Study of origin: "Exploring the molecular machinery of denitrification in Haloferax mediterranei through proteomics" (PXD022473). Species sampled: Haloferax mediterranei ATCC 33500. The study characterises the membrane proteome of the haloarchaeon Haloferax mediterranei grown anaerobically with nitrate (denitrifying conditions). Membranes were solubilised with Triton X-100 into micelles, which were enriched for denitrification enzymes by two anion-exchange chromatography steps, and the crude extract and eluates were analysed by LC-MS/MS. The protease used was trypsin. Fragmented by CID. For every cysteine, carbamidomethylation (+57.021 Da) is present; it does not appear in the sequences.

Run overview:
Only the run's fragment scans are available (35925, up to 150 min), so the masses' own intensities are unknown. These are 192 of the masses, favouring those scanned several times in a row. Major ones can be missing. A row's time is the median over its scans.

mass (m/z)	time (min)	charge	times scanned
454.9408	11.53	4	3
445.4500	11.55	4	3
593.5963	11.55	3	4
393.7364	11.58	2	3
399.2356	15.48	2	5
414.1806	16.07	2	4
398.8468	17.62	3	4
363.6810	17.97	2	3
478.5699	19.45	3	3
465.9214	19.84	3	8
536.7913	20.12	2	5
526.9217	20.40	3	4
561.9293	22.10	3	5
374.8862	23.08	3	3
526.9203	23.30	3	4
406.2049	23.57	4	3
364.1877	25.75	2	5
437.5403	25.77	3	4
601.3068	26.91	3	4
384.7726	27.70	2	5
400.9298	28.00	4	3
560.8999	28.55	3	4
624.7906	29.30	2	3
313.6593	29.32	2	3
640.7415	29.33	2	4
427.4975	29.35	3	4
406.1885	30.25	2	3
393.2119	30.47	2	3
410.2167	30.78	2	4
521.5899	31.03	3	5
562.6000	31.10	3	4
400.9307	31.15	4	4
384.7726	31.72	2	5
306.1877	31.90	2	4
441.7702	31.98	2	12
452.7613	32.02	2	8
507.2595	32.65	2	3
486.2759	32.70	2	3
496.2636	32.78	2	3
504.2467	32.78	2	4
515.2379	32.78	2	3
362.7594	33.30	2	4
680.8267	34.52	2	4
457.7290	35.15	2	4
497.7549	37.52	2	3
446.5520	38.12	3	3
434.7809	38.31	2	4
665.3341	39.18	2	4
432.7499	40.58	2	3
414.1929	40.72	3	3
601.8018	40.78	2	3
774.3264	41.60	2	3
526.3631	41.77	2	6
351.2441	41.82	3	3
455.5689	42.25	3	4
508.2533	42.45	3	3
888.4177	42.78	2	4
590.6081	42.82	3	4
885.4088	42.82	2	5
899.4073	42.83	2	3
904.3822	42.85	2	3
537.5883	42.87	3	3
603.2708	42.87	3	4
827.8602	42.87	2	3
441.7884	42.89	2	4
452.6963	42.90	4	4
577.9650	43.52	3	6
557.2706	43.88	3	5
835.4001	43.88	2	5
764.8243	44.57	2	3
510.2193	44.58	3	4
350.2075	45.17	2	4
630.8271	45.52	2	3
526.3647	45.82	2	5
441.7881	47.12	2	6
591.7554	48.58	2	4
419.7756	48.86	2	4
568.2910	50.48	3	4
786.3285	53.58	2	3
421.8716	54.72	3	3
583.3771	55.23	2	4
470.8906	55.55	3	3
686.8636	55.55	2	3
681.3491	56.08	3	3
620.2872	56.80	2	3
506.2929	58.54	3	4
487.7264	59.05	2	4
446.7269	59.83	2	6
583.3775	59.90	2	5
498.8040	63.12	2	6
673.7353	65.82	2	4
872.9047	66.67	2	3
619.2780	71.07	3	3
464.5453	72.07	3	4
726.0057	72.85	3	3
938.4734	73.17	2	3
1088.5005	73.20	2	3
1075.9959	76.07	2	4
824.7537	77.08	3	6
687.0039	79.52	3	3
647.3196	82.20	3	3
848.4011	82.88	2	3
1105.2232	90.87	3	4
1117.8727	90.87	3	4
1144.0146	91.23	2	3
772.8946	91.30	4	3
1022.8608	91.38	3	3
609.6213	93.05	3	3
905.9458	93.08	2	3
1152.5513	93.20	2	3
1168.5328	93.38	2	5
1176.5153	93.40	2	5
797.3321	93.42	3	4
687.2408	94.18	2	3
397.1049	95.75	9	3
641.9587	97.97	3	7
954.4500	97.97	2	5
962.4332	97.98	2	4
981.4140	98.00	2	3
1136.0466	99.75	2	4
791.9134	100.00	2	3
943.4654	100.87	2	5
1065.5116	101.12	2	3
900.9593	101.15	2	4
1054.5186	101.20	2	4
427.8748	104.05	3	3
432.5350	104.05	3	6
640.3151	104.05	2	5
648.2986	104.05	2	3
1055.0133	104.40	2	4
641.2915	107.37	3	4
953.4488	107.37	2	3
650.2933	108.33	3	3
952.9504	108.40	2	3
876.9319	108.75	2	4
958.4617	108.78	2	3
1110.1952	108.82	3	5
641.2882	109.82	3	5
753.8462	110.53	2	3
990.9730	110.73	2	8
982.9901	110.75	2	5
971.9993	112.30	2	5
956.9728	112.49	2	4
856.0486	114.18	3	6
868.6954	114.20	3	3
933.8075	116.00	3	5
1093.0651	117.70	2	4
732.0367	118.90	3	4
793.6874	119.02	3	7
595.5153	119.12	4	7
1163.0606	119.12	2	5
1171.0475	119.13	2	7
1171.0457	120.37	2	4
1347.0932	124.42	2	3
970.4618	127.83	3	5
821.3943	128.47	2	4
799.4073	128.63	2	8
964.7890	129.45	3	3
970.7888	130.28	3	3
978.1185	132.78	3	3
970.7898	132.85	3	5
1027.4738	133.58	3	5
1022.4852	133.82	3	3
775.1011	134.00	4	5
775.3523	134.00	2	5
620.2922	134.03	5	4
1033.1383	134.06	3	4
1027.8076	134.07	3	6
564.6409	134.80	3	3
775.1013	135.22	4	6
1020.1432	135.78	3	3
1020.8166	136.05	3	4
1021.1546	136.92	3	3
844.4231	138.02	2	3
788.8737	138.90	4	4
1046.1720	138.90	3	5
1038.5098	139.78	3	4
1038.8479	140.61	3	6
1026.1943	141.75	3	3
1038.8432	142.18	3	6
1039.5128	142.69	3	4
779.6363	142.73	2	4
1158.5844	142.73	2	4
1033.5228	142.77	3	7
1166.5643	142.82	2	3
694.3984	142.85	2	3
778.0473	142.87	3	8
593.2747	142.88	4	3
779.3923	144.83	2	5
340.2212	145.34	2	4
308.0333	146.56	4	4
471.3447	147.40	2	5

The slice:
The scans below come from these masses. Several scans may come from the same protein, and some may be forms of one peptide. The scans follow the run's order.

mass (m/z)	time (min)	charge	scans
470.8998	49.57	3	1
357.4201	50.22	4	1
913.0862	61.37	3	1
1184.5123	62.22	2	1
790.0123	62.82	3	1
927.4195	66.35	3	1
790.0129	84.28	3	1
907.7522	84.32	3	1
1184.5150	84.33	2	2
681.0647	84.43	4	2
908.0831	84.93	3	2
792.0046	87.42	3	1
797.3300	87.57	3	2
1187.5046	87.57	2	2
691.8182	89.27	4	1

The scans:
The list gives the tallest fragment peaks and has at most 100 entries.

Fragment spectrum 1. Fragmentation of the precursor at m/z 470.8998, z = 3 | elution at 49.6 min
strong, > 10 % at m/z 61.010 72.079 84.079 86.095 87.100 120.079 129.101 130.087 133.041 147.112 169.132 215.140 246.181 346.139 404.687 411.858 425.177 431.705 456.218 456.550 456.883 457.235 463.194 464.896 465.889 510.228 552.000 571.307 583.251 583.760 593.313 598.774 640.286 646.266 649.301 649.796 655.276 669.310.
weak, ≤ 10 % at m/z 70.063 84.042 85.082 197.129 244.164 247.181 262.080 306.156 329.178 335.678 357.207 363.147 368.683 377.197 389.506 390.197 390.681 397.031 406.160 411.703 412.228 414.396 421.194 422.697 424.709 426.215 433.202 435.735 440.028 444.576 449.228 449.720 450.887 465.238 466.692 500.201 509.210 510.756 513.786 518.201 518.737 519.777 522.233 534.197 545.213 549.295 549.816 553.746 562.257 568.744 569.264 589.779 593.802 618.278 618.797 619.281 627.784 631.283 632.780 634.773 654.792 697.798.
Best match: LTCIGSPVADEVK with a sodium ion in place of a proton (+21.982 Da) (unlocalised)
Estimated probability: 0.30
Alternatives: another sequence or form (prob. 0.70)
From: (2Fe-2S)-binding protein (fdx, I3R8W4), if the peptide is right
Ions assigned: 70.063 immonium P; 72.079 immonium V; 84.079 immonium K-NH3; 85.082 immonium K-NH3 M+1; 86.095 immonium L/I; 87.100 immonium L/I M+1; 129.101 y1-H2O; 130.087 y1-NH3; 133.041 immonium C(cam); 147.112 y1; 197.129 b2-H2O; 215.140 b2; 246.181 y2; 357.207 y3-H2O; 390.197 y7²⁺; 424.709 y8-H2O²⁺; 433.202 y12³⁺; 464.896 precursor-H2O³⁺; 589.779 y11-H2O²⁺; 598.774 y11²⁺; 640.286 y12-H2O²⁺; 649.301 y12²⁺

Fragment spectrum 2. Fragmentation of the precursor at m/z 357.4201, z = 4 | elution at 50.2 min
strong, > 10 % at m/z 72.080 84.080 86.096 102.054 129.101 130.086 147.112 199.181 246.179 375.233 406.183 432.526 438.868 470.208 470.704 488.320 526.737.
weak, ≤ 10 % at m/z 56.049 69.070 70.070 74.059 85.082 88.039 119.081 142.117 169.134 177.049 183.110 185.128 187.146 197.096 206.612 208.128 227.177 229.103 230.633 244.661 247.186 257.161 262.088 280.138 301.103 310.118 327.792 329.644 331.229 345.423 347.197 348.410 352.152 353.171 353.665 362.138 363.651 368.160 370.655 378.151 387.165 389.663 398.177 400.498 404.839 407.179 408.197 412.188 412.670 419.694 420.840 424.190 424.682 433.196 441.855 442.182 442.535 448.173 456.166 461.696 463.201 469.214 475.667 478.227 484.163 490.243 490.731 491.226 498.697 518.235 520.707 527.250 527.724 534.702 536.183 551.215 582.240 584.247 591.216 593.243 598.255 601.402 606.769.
Best match: no confident match

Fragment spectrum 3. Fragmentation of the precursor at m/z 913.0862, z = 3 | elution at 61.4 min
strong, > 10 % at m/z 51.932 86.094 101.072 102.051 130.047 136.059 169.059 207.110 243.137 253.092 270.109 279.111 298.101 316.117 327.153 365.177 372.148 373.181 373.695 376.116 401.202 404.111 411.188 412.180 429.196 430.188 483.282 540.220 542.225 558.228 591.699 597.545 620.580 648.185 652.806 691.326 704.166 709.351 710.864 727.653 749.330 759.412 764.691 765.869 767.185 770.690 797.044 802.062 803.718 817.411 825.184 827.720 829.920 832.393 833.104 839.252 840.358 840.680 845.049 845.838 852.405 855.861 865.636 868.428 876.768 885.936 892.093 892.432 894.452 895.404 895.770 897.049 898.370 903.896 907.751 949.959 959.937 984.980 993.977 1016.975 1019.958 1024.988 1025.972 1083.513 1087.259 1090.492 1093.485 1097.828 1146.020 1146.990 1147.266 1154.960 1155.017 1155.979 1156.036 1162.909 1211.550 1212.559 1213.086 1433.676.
Best match: EGEIEMDM[Oxidation]QQILSDEEVNDKNVR
Estimated probability: 0.70
Alternatives: EGEIEM[Oxidation]DMQQILSDEEVNDKNVR (prob. 0.20)
From: (2Fe-2S)-binding protein (fdx, I3R8W4)
Ions assigned under the best match: 86.094 immonium L/I; 101.072 immonium Q; 169.059 b2-H2O; 298.101 b3-H2O; 316.117 b3; 376.116 int. EMD; 401.202 a4; 411.188 b4-H2O; 429.196 b4; 540.220 b5-H2O; 652.806 y11²⁺; 709.351 y12²⁺; 829.920 y14²⁺; 1024.988 y17²⁺; 1090.492 y18²⁺; 1146.020 y19-H2O²⁺; 1155.017 y19²⁺; 1211.550 y20²⁺

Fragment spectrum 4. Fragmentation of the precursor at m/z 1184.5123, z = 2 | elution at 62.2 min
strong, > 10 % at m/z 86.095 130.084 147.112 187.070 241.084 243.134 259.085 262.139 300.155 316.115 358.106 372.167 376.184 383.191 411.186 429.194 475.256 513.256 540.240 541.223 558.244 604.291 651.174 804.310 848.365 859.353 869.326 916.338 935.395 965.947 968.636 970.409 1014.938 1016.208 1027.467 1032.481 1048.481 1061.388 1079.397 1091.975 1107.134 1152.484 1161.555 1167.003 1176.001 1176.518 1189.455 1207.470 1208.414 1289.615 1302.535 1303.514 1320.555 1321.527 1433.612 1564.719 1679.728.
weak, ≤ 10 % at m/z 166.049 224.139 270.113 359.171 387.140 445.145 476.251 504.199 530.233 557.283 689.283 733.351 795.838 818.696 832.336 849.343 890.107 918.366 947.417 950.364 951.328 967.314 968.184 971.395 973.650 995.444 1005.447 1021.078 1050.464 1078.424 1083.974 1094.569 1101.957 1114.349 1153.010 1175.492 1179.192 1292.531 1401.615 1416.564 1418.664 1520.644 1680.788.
Best match: EGEIEMDM[Oxidation]QQILSDEEVNDK
Estimated probability: 0.99
Alternatives: none
From: (2Fe-2S)-binding protein (fdx, I3R8W4)
Ions assigned: 86.095 immonium L/I; 130.084 y1-NH3; 147.112 y1; 187.070 b2; 243.134 int. EI; 262.139 y2; 300.155 int. GEI; 316.115 b3; 376.184 y3; 411.186 b4-H2O; 429.194 b4; 475.256 y4; 540.240 b5-H2O; 558.244 b5; 604.291 y5; 689.283 b6; 804.310 b7; 848.365 y7; 918.366 y8-NH3; 935.395 y8; 951.328 b8; 970.409 y16²⁺; 1048.481 y9; 1061.388 b9-H2O; 1079.397 b9; 1161.555 y10; 1175.492 precursor-H2O²⁺; 1176.001 precursor-NH3²⁺; 1189.455 b10-H2O; 1207.470 b10; 1289.615 y11; 1302.535 b11-H2O; 1303.514 b11-NH3; 1320.555 b11; 1433.612 b12; 1520.644 b13; 1564.719 y13; 1679.728 y14

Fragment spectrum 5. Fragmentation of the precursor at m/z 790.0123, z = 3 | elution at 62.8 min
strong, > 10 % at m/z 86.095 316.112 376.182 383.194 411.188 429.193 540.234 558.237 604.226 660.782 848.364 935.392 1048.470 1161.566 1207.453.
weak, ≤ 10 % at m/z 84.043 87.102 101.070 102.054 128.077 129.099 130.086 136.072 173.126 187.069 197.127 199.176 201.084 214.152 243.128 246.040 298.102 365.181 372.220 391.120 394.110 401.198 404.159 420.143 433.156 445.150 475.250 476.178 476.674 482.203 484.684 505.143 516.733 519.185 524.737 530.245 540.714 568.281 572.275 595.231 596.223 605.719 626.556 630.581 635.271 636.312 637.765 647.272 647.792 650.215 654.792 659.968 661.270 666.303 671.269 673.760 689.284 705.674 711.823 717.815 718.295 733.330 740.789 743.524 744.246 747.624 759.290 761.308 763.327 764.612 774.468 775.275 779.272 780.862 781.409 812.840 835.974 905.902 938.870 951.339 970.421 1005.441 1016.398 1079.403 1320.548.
Same neutral mass as scan 4, at another charge. Recurring here: scan 4's b11, y3, y4, y7, y8, y9, y10 and y16²⁺.
Best match: EGEIEMDM[Oxidation]QQILSDEEVNDK
Estimated probability: 0.98
Alternatives: none
From: (2Fe-2S)-binding protein (fdx, I3R8W4)
Ions assigned: 84.043 immonium E-H2O; 86.095 immonium L/I; 101.070 immonium Q; 102.054 a1; 130.086 y1-NH3; 187.069 b2; 298.102 b3-H2O; 316.112 b3; 376.182 y3; 394.110 int. MDM[Oxidation]; 401.198 a4; 404.159 int. M[Oxidation]QQ; 411.188 b4-H2O; 429.193 b4; 475.250 y4; 519.185 int. DM[Oxidation]QQ; 524.737 y9²⁺; 530.245 a5; 540.234 b5-H2O; 558.237 b5; 572.275 y10-H2O²⁺; 636.312 y11-H2O²⁺; 671.269 b6-H2O; 689.284 b6; 733.330 y6; 848.364 y7; 905.902 y15²⁺; 935.392 y8; 951.339 b8; 970.421 y16²⁺; 1048.470 y9; 1079.403 b9; 1161.566 y10; 1207.453 b10; 1320.548 b11

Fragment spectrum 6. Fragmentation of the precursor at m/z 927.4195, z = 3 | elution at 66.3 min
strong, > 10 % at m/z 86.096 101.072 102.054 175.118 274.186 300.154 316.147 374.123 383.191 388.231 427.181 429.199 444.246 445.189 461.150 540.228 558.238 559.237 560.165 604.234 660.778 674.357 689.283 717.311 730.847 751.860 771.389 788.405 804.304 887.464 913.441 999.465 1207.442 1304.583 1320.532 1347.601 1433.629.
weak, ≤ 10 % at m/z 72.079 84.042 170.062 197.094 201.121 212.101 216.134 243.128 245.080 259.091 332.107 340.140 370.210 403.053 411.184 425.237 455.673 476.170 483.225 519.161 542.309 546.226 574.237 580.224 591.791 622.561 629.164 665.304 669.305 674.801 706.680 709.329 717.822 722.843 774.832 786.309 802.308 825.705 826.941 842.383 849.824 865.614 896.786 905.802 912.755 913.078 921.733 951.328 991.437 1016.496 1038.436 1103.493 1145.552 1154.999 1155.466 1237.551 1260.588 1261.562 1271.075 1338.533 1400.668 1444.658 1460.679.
Against scan 5, this peptide measures about 412.22 Da heavier. Shared peaks include scan 5's b4, b5, b6, b8, b10 and b11. Shifted by that mass: scan 5's y3 to 788.405 (y6 here), y4 to 887.464 (y7 here), y6 to 1145.552 (y9 here), y7 to 1260.588 (y10 here), y8 to 1347.601 (y11 here).
Best match: EGEIEMDM[Oxidation]QQILSDEEVNDK[Carbamyl]NVR
Estimated probability: 0.85
Alternatives: another sequence or form (prob. 0.15)
From: (2Fe-2S)-binding protein (fdx, I3R8W4)
Ions assigned: 72.079 immonium V; 86.096 immonium L/I; 102.054 a1; 175.118 y1; 201.121 int. LS; 259.091 int. EE; 274.186 y2; 300.154 int. GEI; 316.147 int. LSD; 332.107 int. SDE; 370.210 int. QQI; 388.231 y3; 411.184 b4-H2O; 429.199 b4; 444.246 y7²⁺; 445.189 int. LSDE; 461.150 int. SDEE; 540.228 b5-H2O; 542.309 y4-NH3; 558.238 b5; 665.304 y11-H2O²⁺; 674.357 y5; 689.283 b6; 730.847 y12²⁺; 771.389 y6-NH3; 786.309 b7-H2O; 788.405 y6; 804.304 b7; 887.464 y7; 921.733 precursor-NH3³⁺; 951.328 b8; 999.465 y8-NH3; 1016.496 y8; 1103.493 y18-NH3²⁺; 1145.552 y9; 1207.442 b10; 1260.588 y10; 1320.532 b11; 1347.601 y11; 1433.629 b12; 1460.679 y12

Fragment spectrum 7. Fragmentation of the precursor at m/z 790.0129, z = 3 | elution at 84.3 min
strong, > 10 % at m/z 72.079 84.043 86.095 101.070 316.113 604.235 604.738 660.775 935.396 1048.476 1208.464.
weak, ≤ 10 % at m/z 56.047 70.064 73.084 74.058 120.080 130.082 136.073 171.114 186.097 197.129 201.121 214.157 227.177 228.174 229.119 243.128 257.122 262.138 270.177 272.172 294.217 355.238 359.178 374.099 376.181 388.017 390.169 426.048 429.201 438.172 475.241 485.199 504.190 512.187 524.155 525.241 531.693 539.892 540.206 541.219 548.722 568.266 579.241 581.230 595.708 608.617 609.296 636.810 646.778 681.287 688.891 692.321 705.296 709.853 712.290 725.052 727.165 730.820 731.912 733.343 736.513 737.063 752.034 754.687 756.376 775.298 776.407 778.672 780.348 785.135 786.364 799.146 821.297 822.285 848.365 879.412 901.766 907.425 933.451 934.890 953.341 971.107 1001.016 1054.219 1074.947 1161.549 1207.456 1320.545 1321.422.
Best match: EGEIEMDM[Oxidation]QQILSDEEVNDK
Estimated probability: 0.45
Alternatives: EGEIEM[Oxidation]DMQQILSDEEVNDK (prob. 0.40)
From: (2Fe-2S)-binding protein (fdx, I3R8W4)
Ions assigned under the best match: 72.079 immonium V; 84.043 immonium E-H2O; 86.095 immonium L/I; 101.070 immonium Q; 262.138 y2; 316.113 b3; 376.181 y3; 429.201 b4; 636.810 y11-NH3²⁺; 733.343 y6; 848.365 y7; 935.396 y8; 1048.476 y9; 1161.549 y10; 1207.456 b10; 1208.464 b10 M+1; 1320.545 b11

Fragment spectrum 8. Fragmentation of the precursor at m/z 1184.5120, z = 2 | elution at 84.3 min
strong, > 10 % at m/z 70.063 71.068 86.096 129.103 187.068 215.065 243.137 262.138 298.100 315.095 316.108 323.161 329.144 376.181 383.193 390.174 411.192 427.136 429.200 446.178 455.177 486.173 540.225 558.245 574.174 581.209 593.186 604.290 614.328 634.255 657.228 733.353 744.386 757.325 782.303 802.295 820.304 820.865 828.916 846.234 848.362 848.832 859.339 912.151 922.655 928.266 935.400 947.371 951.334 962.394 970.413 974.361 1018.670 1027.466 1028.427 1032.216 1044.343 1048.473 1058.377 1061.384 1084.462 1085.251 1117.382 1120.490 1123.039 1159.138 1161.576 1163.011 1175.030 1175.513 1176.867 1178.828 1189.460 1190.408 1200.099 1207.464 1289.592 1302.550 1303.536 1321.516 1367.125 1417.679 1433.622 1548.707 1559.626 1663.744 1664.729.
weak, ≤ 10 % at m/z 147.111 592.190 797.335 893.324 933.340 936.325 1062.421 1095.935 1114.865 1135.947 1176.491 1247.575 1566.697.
The same precursor as scan 4, but 22 min later. A modification may sit on another residue here, which would move the fragments between the two sites. The peaks in common include scan 4's y2, y3, y5, y7, y8, y9, y10 and y16²⁺.
Best match: EGEIEM[Oxidation]DMQQILSDEEVNDK
Estimated probability: 0.99
Alternatives: none
From: (2Fe-2S)-binding protein (fdx, I3R8W4)
Ions assigned: 86.096 immonium L/I; 129.103 y1-H2O; 147.111 y1; 262.138 y2; 298.100 b3-H2O; 316.108 b3; 329.144 int. VND; 376.181 y3; 411.192 b4-H2O; 429.200 b4; 540.225 b5-H2O; 558.245 b5; 604.290 y5; 802.295 b7-H2O; 820.304 b7; 848.362 y7; 933.340 b8-H2O; 935.400 y8; 951.334 b8; 970.413 y16²⁺; 1048.473 y9; 1061.384 b9-H2O; 1161.576 y10; 1175.513 precursor-H2O²⁺; 1189.460 b10-H2O; 1207.464 b10; 1302.550 b11-H2O; 1303.536 b11-NH3; 1417.679 y12; 1433.622 b12; 1548.707 y13; 1663.744 y14

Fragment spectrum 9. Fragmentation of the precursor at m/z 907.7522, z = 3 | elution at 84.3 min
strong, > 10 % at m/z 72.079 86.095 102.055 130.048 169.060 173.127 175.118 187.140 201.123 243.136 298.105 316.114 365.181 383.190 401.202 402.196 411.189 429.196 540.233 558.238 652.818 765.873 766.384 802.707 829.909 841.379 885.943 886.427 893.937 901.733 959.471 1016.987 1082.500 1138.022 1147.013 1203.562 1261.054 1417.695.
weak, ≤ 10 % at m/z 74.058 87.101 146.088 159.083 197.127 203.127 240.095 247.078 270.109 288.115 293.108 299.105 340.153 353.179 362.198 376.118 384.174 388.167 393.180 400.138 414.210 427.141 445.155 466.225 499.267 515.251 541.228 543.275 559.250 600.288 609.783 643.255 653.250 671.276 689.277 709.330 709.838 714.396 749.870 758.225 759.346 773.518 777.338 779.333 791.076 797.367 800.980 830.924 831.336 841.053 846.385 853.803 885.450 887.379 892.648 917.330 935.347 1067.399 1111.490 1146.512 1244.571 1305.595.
Compared with scan 6, the neutral mass is about 59.00 Da lighter. The peaks in common include scan 6's b4, b5, b6 and y1.
Best match: EGEIEMDMQQILSDEEVNDKNVR
Estimated probability: 0.90
Alternatives: none
From: (2Fe-2S)-binding protein (fdx, I3R8W4)
Ions assigned: 72.079 immonium V; 86.095 immonium L/I; 102.055 a1; 169.060 b2-H2O; 173.127 int. LS-CO; 175.118 y1; 201.123 int. LS; 288.115 a3; 298.105 b3-H2O; 316.114 b3; 376.118 int. EMD; 388.167 int. MQQ; 401.202 a4; 411.189 b4-H2O; 429.196 b4; 540.233 b5-H2O; 558.238 b5; 600.288 y10-H2O²⁺; 652.818 y11²⁺; 671.276 b6-H2O; 689.277 b6; 802.707 y20³⁺; 829.909 y14²⁺; 885.450 y15-NH3²⁺; 885.943 y15-NH3²⁺ M+1; 893.937 y15²⁺; 901.733 precursor-H2O³⁺; 917.330 b8-H2O; 935.347 b8; 959.471 y16²⁺; 1016.987 y17²⁺; 1082.500 y18²⁺; 1138.022 y19-H2O²⁺; 1147.013 y19²⁺; 1203.562 y20²⁺; 1417.695 y12

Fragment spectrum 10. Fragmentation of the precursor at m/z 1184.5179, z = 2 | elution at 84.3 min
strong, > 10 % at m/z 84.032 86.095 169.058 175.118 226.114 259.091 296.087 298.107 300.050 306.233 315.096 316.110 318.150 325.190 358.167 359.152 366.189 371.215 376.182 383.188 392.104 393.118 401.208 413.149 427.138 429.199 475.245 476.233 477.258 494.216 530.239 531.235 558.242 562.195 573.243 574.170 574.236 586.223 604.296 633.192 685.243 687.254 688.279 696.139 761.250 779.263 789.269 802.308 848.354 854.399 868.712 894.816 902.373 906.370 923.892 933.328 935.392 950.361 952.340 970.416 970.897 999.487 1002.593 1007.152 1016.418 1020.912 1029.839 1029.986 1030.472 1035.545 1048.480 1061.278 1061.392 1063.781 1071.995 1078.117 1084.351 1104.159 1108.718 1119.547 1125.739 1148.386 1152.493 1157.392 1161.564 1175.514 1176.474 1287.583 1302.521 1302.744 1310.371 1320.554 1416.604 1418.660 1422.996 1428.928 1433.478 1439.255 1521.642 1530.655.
The same neutral mass as scan 5, in a different charge state, but 22 min later. A modification may sit on another residue here, which would move the fragments between the two sites. Recurring here: scan 5's b11, y3, y4, y7, y8, y9, y10 and y16²⁺.
Best match: EGEIEM[Oxidation]DMQQILSDEEVNDK
Estimated probability: 0.70
Alternatives: EGEIEMDM[Oxidation]QQILSDEEVNDK (prob. 0.30)
From: (2Fe-2S)-binding protein (fdx, I3R8W4)
Ions assigned under the best match: 86.095 immonium L/I; 169.058 b2-H2O; 298.107 b3-H2O; 316.110 b3; 358.167 y3-H2O; 359.152 y3-NH3; 376.182 y3; 429.199 b4; 475.245 y4; 558.242 b5; 604.296 y5; 687.254 b6-H2O; 802.308 b7-H2O; 848.354 y7; 933.328 b8-H2O; 935.392 y8; 970.416 y16²⁺; 1030.472 y9-H2O; 1048.480 y9; 1061.392 b9-H2O; 1161.564 y10; 1175.514 precursor-H2O²⁺; 1302.521 b11-H2O; 1320.554 b11; 1416.604 b12-NH3

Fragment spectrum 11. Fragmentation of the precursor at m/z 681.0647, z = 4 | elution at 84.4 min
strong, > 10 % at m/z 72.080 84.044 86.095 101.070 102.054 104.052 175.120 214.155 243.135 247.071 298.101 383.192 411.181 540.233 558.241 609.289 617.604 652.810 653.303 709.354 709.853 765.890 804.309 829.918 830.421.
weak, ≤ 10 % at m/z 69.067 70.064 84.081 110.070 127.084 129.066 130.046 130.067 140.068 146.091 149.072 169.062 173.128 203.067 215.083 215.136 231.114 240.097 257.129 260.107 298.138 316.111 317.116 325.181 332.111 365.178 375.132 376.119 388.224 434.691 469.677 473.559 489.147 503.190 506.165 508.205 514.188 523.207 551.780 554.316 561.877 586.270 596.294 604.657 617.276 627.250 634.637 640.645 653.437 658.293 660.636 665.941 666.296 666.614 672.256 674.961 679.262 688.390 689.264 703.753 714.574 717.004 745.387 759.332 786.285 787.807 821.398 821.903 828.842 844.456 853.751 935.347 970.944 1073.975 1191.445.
The same neutral mass as scan 9, at another charge and at about the same time. Recurring here: that scan's b3, b5, b8, y1, y11²⁺ and y14²⁺.
Best match: EGEIEMDMQQILSDEEVNDKNVR
Estimated probability: 0.99
Alternatives: none
From: (2Fe-2S)-binding protein (fdx, I3R8W4)
Ions assigned: 72.080 immonium V; 84.044 immonium E-H2O; 84.081 immonium K-NH3; 86.095 immonium L/I; 101.070 immonium Q; 102.054 a1; 104.052 immonium M; 169.062 b2-H2O; 175.120 y1; 203.067 int. SD; 215.136 int. EI-CO; 243.135 int. EI; 260.107 int. MQ; 298.101 b3-H2O; 316.111 b3; 332.111 int. SDE; 375.132 int. DMQ; 376.119 int. EMD; 388.224 y3; 411.181 b4-H2O; 503.190 int. DMQQ; 540.233 b5-H2O; 551.780 y9²⁺; 558.241 b5; 596.294 y15³⁺; 609.289 y10²⁺; 652.810 y11²⁺; 709.354 y12²⁺; 709.853 y12²⁺ M+1; 745.387 y6; 765.890 y13²⁺; 786.285 b7-H2O; 804.309 b7; 821.398 y14-NH3²⁺; 821.903 y14-NH3²⁺ M+1; 829.918 y14²⁺; 830.421 y14²⁺ M+1; 844.456 y7; 935.347 b8; 1073.975 y18-NH3²⁺; 1191.445 b10

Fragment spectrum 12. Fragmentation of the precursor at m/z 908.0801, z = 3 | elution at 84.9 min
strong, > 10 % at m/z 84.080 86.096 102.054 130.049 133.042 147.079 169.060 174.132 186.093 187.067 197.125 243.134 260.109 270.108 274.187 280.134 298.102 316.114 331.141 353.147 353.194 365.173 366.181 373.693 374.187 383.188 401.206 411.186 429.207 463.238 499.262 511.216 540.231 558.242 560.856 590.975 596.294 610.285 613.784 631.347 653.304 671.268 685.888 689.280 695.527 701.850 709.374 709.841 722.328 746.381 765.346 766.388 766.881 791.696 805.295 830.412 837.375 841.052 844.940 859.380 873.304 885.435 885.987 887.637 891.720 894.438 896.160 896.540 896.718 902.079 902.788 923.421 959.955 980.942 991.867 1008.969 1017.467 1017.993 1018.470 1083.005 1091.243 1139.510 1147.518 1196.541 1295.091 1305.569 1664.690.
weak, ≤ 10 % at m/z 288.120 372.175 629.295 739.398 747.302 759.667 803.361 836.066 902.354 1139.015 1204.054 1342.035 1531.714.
Against scan 9, the neutral mass is about 0.98 Da heavier. Recurring here: that scan's b3, b5 and b6. Shifted by that mass, divided by the ion's charge: that scan's y11²⁺ to 653.304, y14²⁺ to 830.412, y15²⁺ to 894.438, y16²⁺ to 959.955, y17²⁺ to 1017.467.
Best match: EGEIEMDMQQILSDEEVN[Deamidated]DKNVR
Estimated probability: 0.90
Alternatives: EGEIEMDMQQILSDEEVNDKN[Deamidated]VR (prob. 0.05)
From: (2Fe-2S)-binding protein (fdx, I3R8W4)
Ions assigned under the best match: 84.080 immonium K-NH3; 86.096 immonium L/I; 102.054 a1; 169.060 b2-H2O; 243.134 int. EI; 274.187 y2; 288.120 a3; 298.102 b3-H2O; 316.114 b3; 365.173 y6-NH3²⁺; 372.175 int. EIE; 373.693 y6²⁺; 411.186 b4-H2O; 540.231 b5-H2O; 558.242 b5; 631.347 y5; 653.304 y11²⁺; 671.268 b6-H2O; 689.280 b6; 709.841 y12²⁺; 746.381 y6; 766.388 y13²⁺; 830.412 y14²⁺; 885.435 y15-H2O²⁺; 894.438 y15²⁺; 902.079 precursor-H2O³⁺; 959.955 y16²⁺; 1008.969 y17-NH3²⁺; 1017.467 y17²⁺; 1083.005 y18²⁺; 1139.015 y19-NH3²⁺; 1139.510 y19-NH3²⁺ M+1; 1147.518 y19²⁺; 1204.054 y20²⁺; 1305.569 y11

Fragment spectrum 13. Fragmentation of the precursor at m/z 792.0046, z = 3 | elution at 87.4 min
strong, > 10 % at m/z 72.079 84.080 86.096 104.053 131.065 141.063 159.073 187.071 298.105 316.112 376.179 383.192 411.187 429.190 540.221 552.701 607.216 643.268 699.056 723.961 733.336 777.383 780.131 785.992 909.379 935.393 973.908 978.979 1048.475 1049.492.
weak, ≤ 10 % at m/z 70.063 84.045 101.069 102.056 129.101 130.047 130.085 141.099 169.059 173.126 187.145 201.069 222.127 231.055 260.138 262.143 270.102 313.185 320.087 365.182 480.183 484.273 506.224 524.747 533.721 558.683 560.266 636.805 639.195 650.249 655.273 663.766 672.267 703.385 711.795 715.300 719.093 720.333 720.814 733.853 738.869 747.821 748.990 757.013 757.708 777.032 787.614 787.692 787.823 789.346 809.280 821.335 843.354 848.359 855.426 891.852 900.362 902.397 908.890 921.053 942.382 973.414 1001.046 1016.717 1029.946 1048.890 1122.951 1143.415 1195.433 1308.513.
Relative to scan 5, the neutral mass is about 5.98 Da heavier. Shared peaks include scan 5's b3, b4, y3, y6, y7, y8, y9 and y9²⁺. Moved by the same mass, divided by the ion's charge: that scan's y15²⁺ to 908.890, y16²⁺ to 973.414.
Best match: EGEIEMDMQQILSDEEVNDK and a sodium ion in place of a proton (+21.982 Da), position not fixed by the fragments
Estimated probability: 0.90
Alternatives: none
From: (2Fe-2S)-binding protein (fdx, I3R8W4)
Ions assigned: 72.079 immonium V; 84.045 immonium E-H2O; 84.080 immonium K-NH3; 86.096 immonium L/I; 102.056 a1; 104.053 immonium M; 129.101 y1-H2O; 130.085 y1-NH3; 169.059 b2-H2O; 187.071 b2; 262.143 y2; 298.105 b3-H2O; 316.112 b3; 376.179 y3; 411.187 b4-H2O; 429.190 b4; 524.747 y9²⁺; 540.221 b5-H2O; 636.805 y11-NH3²⁺; 733.336 y6; 748.990 y19³⁺; 785.992 precursor-H2O³⁺; 843.354 y14²⁺; 848.359 y7; 900.362 y15-NH3²⁺; 908.890 y15²⁺; 935.393 y8; 973.414 y16²⁺; 973.908 y16²⁺ M+1; 1029.946 y17²⁺; 1048.475 y9; 1195.433 b10-H2O; 1308.513 b11-H2O

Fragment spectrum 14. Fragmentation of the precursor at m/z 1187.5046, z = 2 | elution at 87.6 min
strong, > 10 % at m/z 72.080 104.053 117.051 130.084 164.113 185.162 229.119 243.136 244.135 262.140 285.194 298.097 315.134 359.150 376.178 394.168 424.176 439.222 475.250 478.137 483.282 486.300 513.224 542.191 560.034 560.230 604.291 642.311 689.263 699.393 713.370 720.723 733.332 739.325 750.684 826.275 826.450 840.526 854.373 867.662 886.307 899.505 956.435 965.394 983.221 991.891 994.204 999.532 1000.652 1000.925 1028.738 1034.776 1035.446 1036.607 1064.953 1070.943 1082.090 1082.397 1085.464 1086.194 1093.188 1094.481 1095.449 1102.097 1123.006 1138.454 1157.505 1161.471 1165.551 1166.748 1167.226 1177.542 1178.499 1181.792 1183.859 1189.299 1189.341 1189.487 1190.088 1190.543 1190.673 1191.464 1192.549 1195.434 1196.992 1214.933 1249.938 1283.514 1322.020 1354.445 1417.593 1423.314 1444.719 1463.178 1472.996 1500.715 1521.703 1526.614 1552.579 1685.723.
Best match: EGEIEMDMQQILSDEEVNDK with a sodium ion in place of a proton (+21.982 Da) (unlocalised)
Estimated probability: 0.40
Alternatives: another sequence or form (prob. 0.60)
From: (2Fe-2S)-binding protein (fdx, I3R8W4), if the peptide is right
Ions assigned: 72.080 immonium V; 104.053 immonium M; 130.084 y1-NH3; 262.140 y2; 359.150 y3-NH3; 376.178 y3; 475.250 y4; 604.291 y5; 733.332 y6; 826.275 b7; 1085.464 y18-H2O²⁺; 1094.481 y18²⁺; 1123.006 y19²⁺; 1178.499 precursor-H2O²⁺; 1195.434 b10-H2O; 1685.723 y14

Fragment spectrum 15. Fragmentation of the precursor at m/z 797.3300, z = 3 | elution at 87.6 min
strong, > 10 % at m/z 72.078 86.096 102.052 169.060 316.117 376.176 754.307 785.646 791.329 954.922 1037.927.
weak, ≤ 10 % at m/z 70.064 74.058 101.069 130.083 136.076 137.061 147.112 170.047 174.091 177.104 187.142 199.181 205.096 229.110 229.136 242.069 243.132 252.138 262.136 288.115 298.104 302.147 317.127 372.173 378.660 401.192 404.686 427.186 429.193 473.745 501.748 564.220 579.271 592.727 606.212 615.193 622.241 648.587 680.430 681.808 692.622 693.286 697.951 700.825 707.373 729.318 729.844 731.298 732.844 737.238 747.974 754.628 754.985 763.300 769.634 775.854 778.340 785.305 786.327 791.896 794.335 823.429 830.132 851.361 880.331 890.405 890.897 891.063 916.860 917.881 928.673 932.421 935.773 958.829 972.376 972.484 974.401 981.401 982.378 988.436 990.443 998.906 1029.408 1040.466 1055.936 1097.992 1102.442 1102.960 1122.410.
Best match: no peptide assigned

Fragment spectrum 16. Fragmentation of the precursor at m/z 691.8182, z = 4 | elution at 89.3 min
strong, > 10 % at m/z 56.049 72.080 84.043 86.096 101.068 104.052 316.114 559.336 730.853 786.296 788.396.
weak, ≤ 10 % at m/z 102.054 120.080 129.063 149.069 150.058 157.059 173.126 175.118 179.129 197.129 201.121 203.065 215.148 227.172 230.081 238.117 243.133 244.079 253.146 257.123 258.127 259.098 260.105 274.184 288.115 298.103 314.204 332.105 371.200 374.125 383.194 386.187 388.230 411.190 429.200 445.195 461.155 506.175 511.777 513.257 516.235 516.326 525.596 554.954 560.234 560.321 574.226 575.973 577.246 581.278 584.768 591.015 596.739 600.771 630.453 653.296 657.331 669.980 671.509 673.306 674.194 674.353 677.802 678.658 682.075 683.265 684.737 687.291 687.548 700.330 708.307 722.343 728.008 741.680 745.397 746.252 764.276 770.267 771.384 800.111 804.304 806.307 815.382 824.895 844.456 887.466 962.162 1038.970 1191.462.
Relative to scan 6, this peptide measures about 15.99 Da lighter. The peaks in common include scan 6's b7, y1, y2, y3, y5, y6, y7 and y12²⁺. Moved by the same mass: that scan's b10 to 1191.462.
Best match: EGEIEMDMQQILSDEEVNDK[Carbamyl]NVR
Estimated probability: 0.90
Alternatives: none
From: (2Fe-2S)-binding protein (fdx, I3R8W4)
Ions assigned: 72.080 immonium V; 84.043 immonium E-H2O; 86.096 immonium L/I; 102.054 a1; 104.052 immonium M; 173.126 int. LS-CO; 175.118 y1; 201.121 int. LS; 203.065 int. SD; 243.133 int. EI; 257.123 int. QQ; 260.105 int. MQ; 274.184 y2; 288.115 a3; 298.103 b3-H2O; 314.204 int. ILS; 316.114 b3; 332.105 int. SDE; 371.200 y3-NH3; 386.187 y6-NH3²⁺; 388.230 y3; 411.190 b4-H2O; 429.200 b4; 506.175 int. MDMQ; 559.336 y4; 657.331 y5-NH3; 674.353 y5; 687.548 precursor-NH3⁴⁺; 722.343 y12-NH3²⁺; 730.853 y12²⁺; 771.384 y6-NH3; 786.296 b7-H2O; 788.396 y6; 804.304 b7; 887.466 y7; 1191.462 b10

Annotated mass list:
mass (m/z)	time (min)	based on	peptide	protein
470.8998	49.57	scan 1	LTCIGSPVADEVK and a sodium ion in place of a proton (+21.982 Da), position not fixed by the fragments (only a guess)	fdx, if the peptide is right
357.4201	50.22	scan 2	unknown	-
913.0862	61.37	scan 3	EGEIEMDM[Oxidation]QQILSDEEVNDKNVR (site uncertain)	fdx
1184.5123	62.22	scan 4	EGEIEMDM[Oxidation]QQILSDEEVNDK	fdx
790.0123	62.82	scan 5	EGEIEMDM[Oxidation]QQILSDEEVNDK	fdx
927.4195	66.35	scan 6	EGEIEMDM[Oxidation]QQILSDEEVNDK[Carbamyl]NVR	fdx
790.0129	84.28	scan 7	EGEIEMDM[Oxidation]QQILSDEEVNDK (site uncertain)	fdx
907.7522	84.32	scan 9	EGEIEMDMQQILSDEEVNDKNVR	fdx
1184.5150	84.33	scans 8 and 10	EGEIEM[Oxidation]DMQQILSDEEVNDK	fdx
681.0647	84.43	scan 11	EGEIEMDMQQILSDEEVNDKNVR	fdx
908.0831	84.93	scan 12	EGEIEMDMQQILSDEEVN[Deamidated]DKNVR (site uncertain)	fdx
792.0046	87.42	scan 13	EGEIEMDMQQILSDEEVNDK with a sodium ion in place of a proton (+21.982 Da) (unlocalised)	fdx
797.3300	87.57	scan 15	unknown	-
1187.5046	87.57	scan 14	EGEIEMDMQQILSDEEVNDK plus a sodium ion in place of a proton (+21.982 Da), site not determined (only a guess)	fdx, if the peptide is right
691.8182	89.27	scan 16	EGEIEMDMQQILSDEEVNDK[Carbamyl]NVR	fdx

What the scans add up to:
- Scans 3, 4, 5, 6, 7, 8, 9, 10, 11, 12, 13 and 16: 2 peptides of (2Fe-2S)-binding protein (fdx, I3R8W4). These scans cover residues 78-100 of its 129 residues. Scans 1 and 14 may belong here too.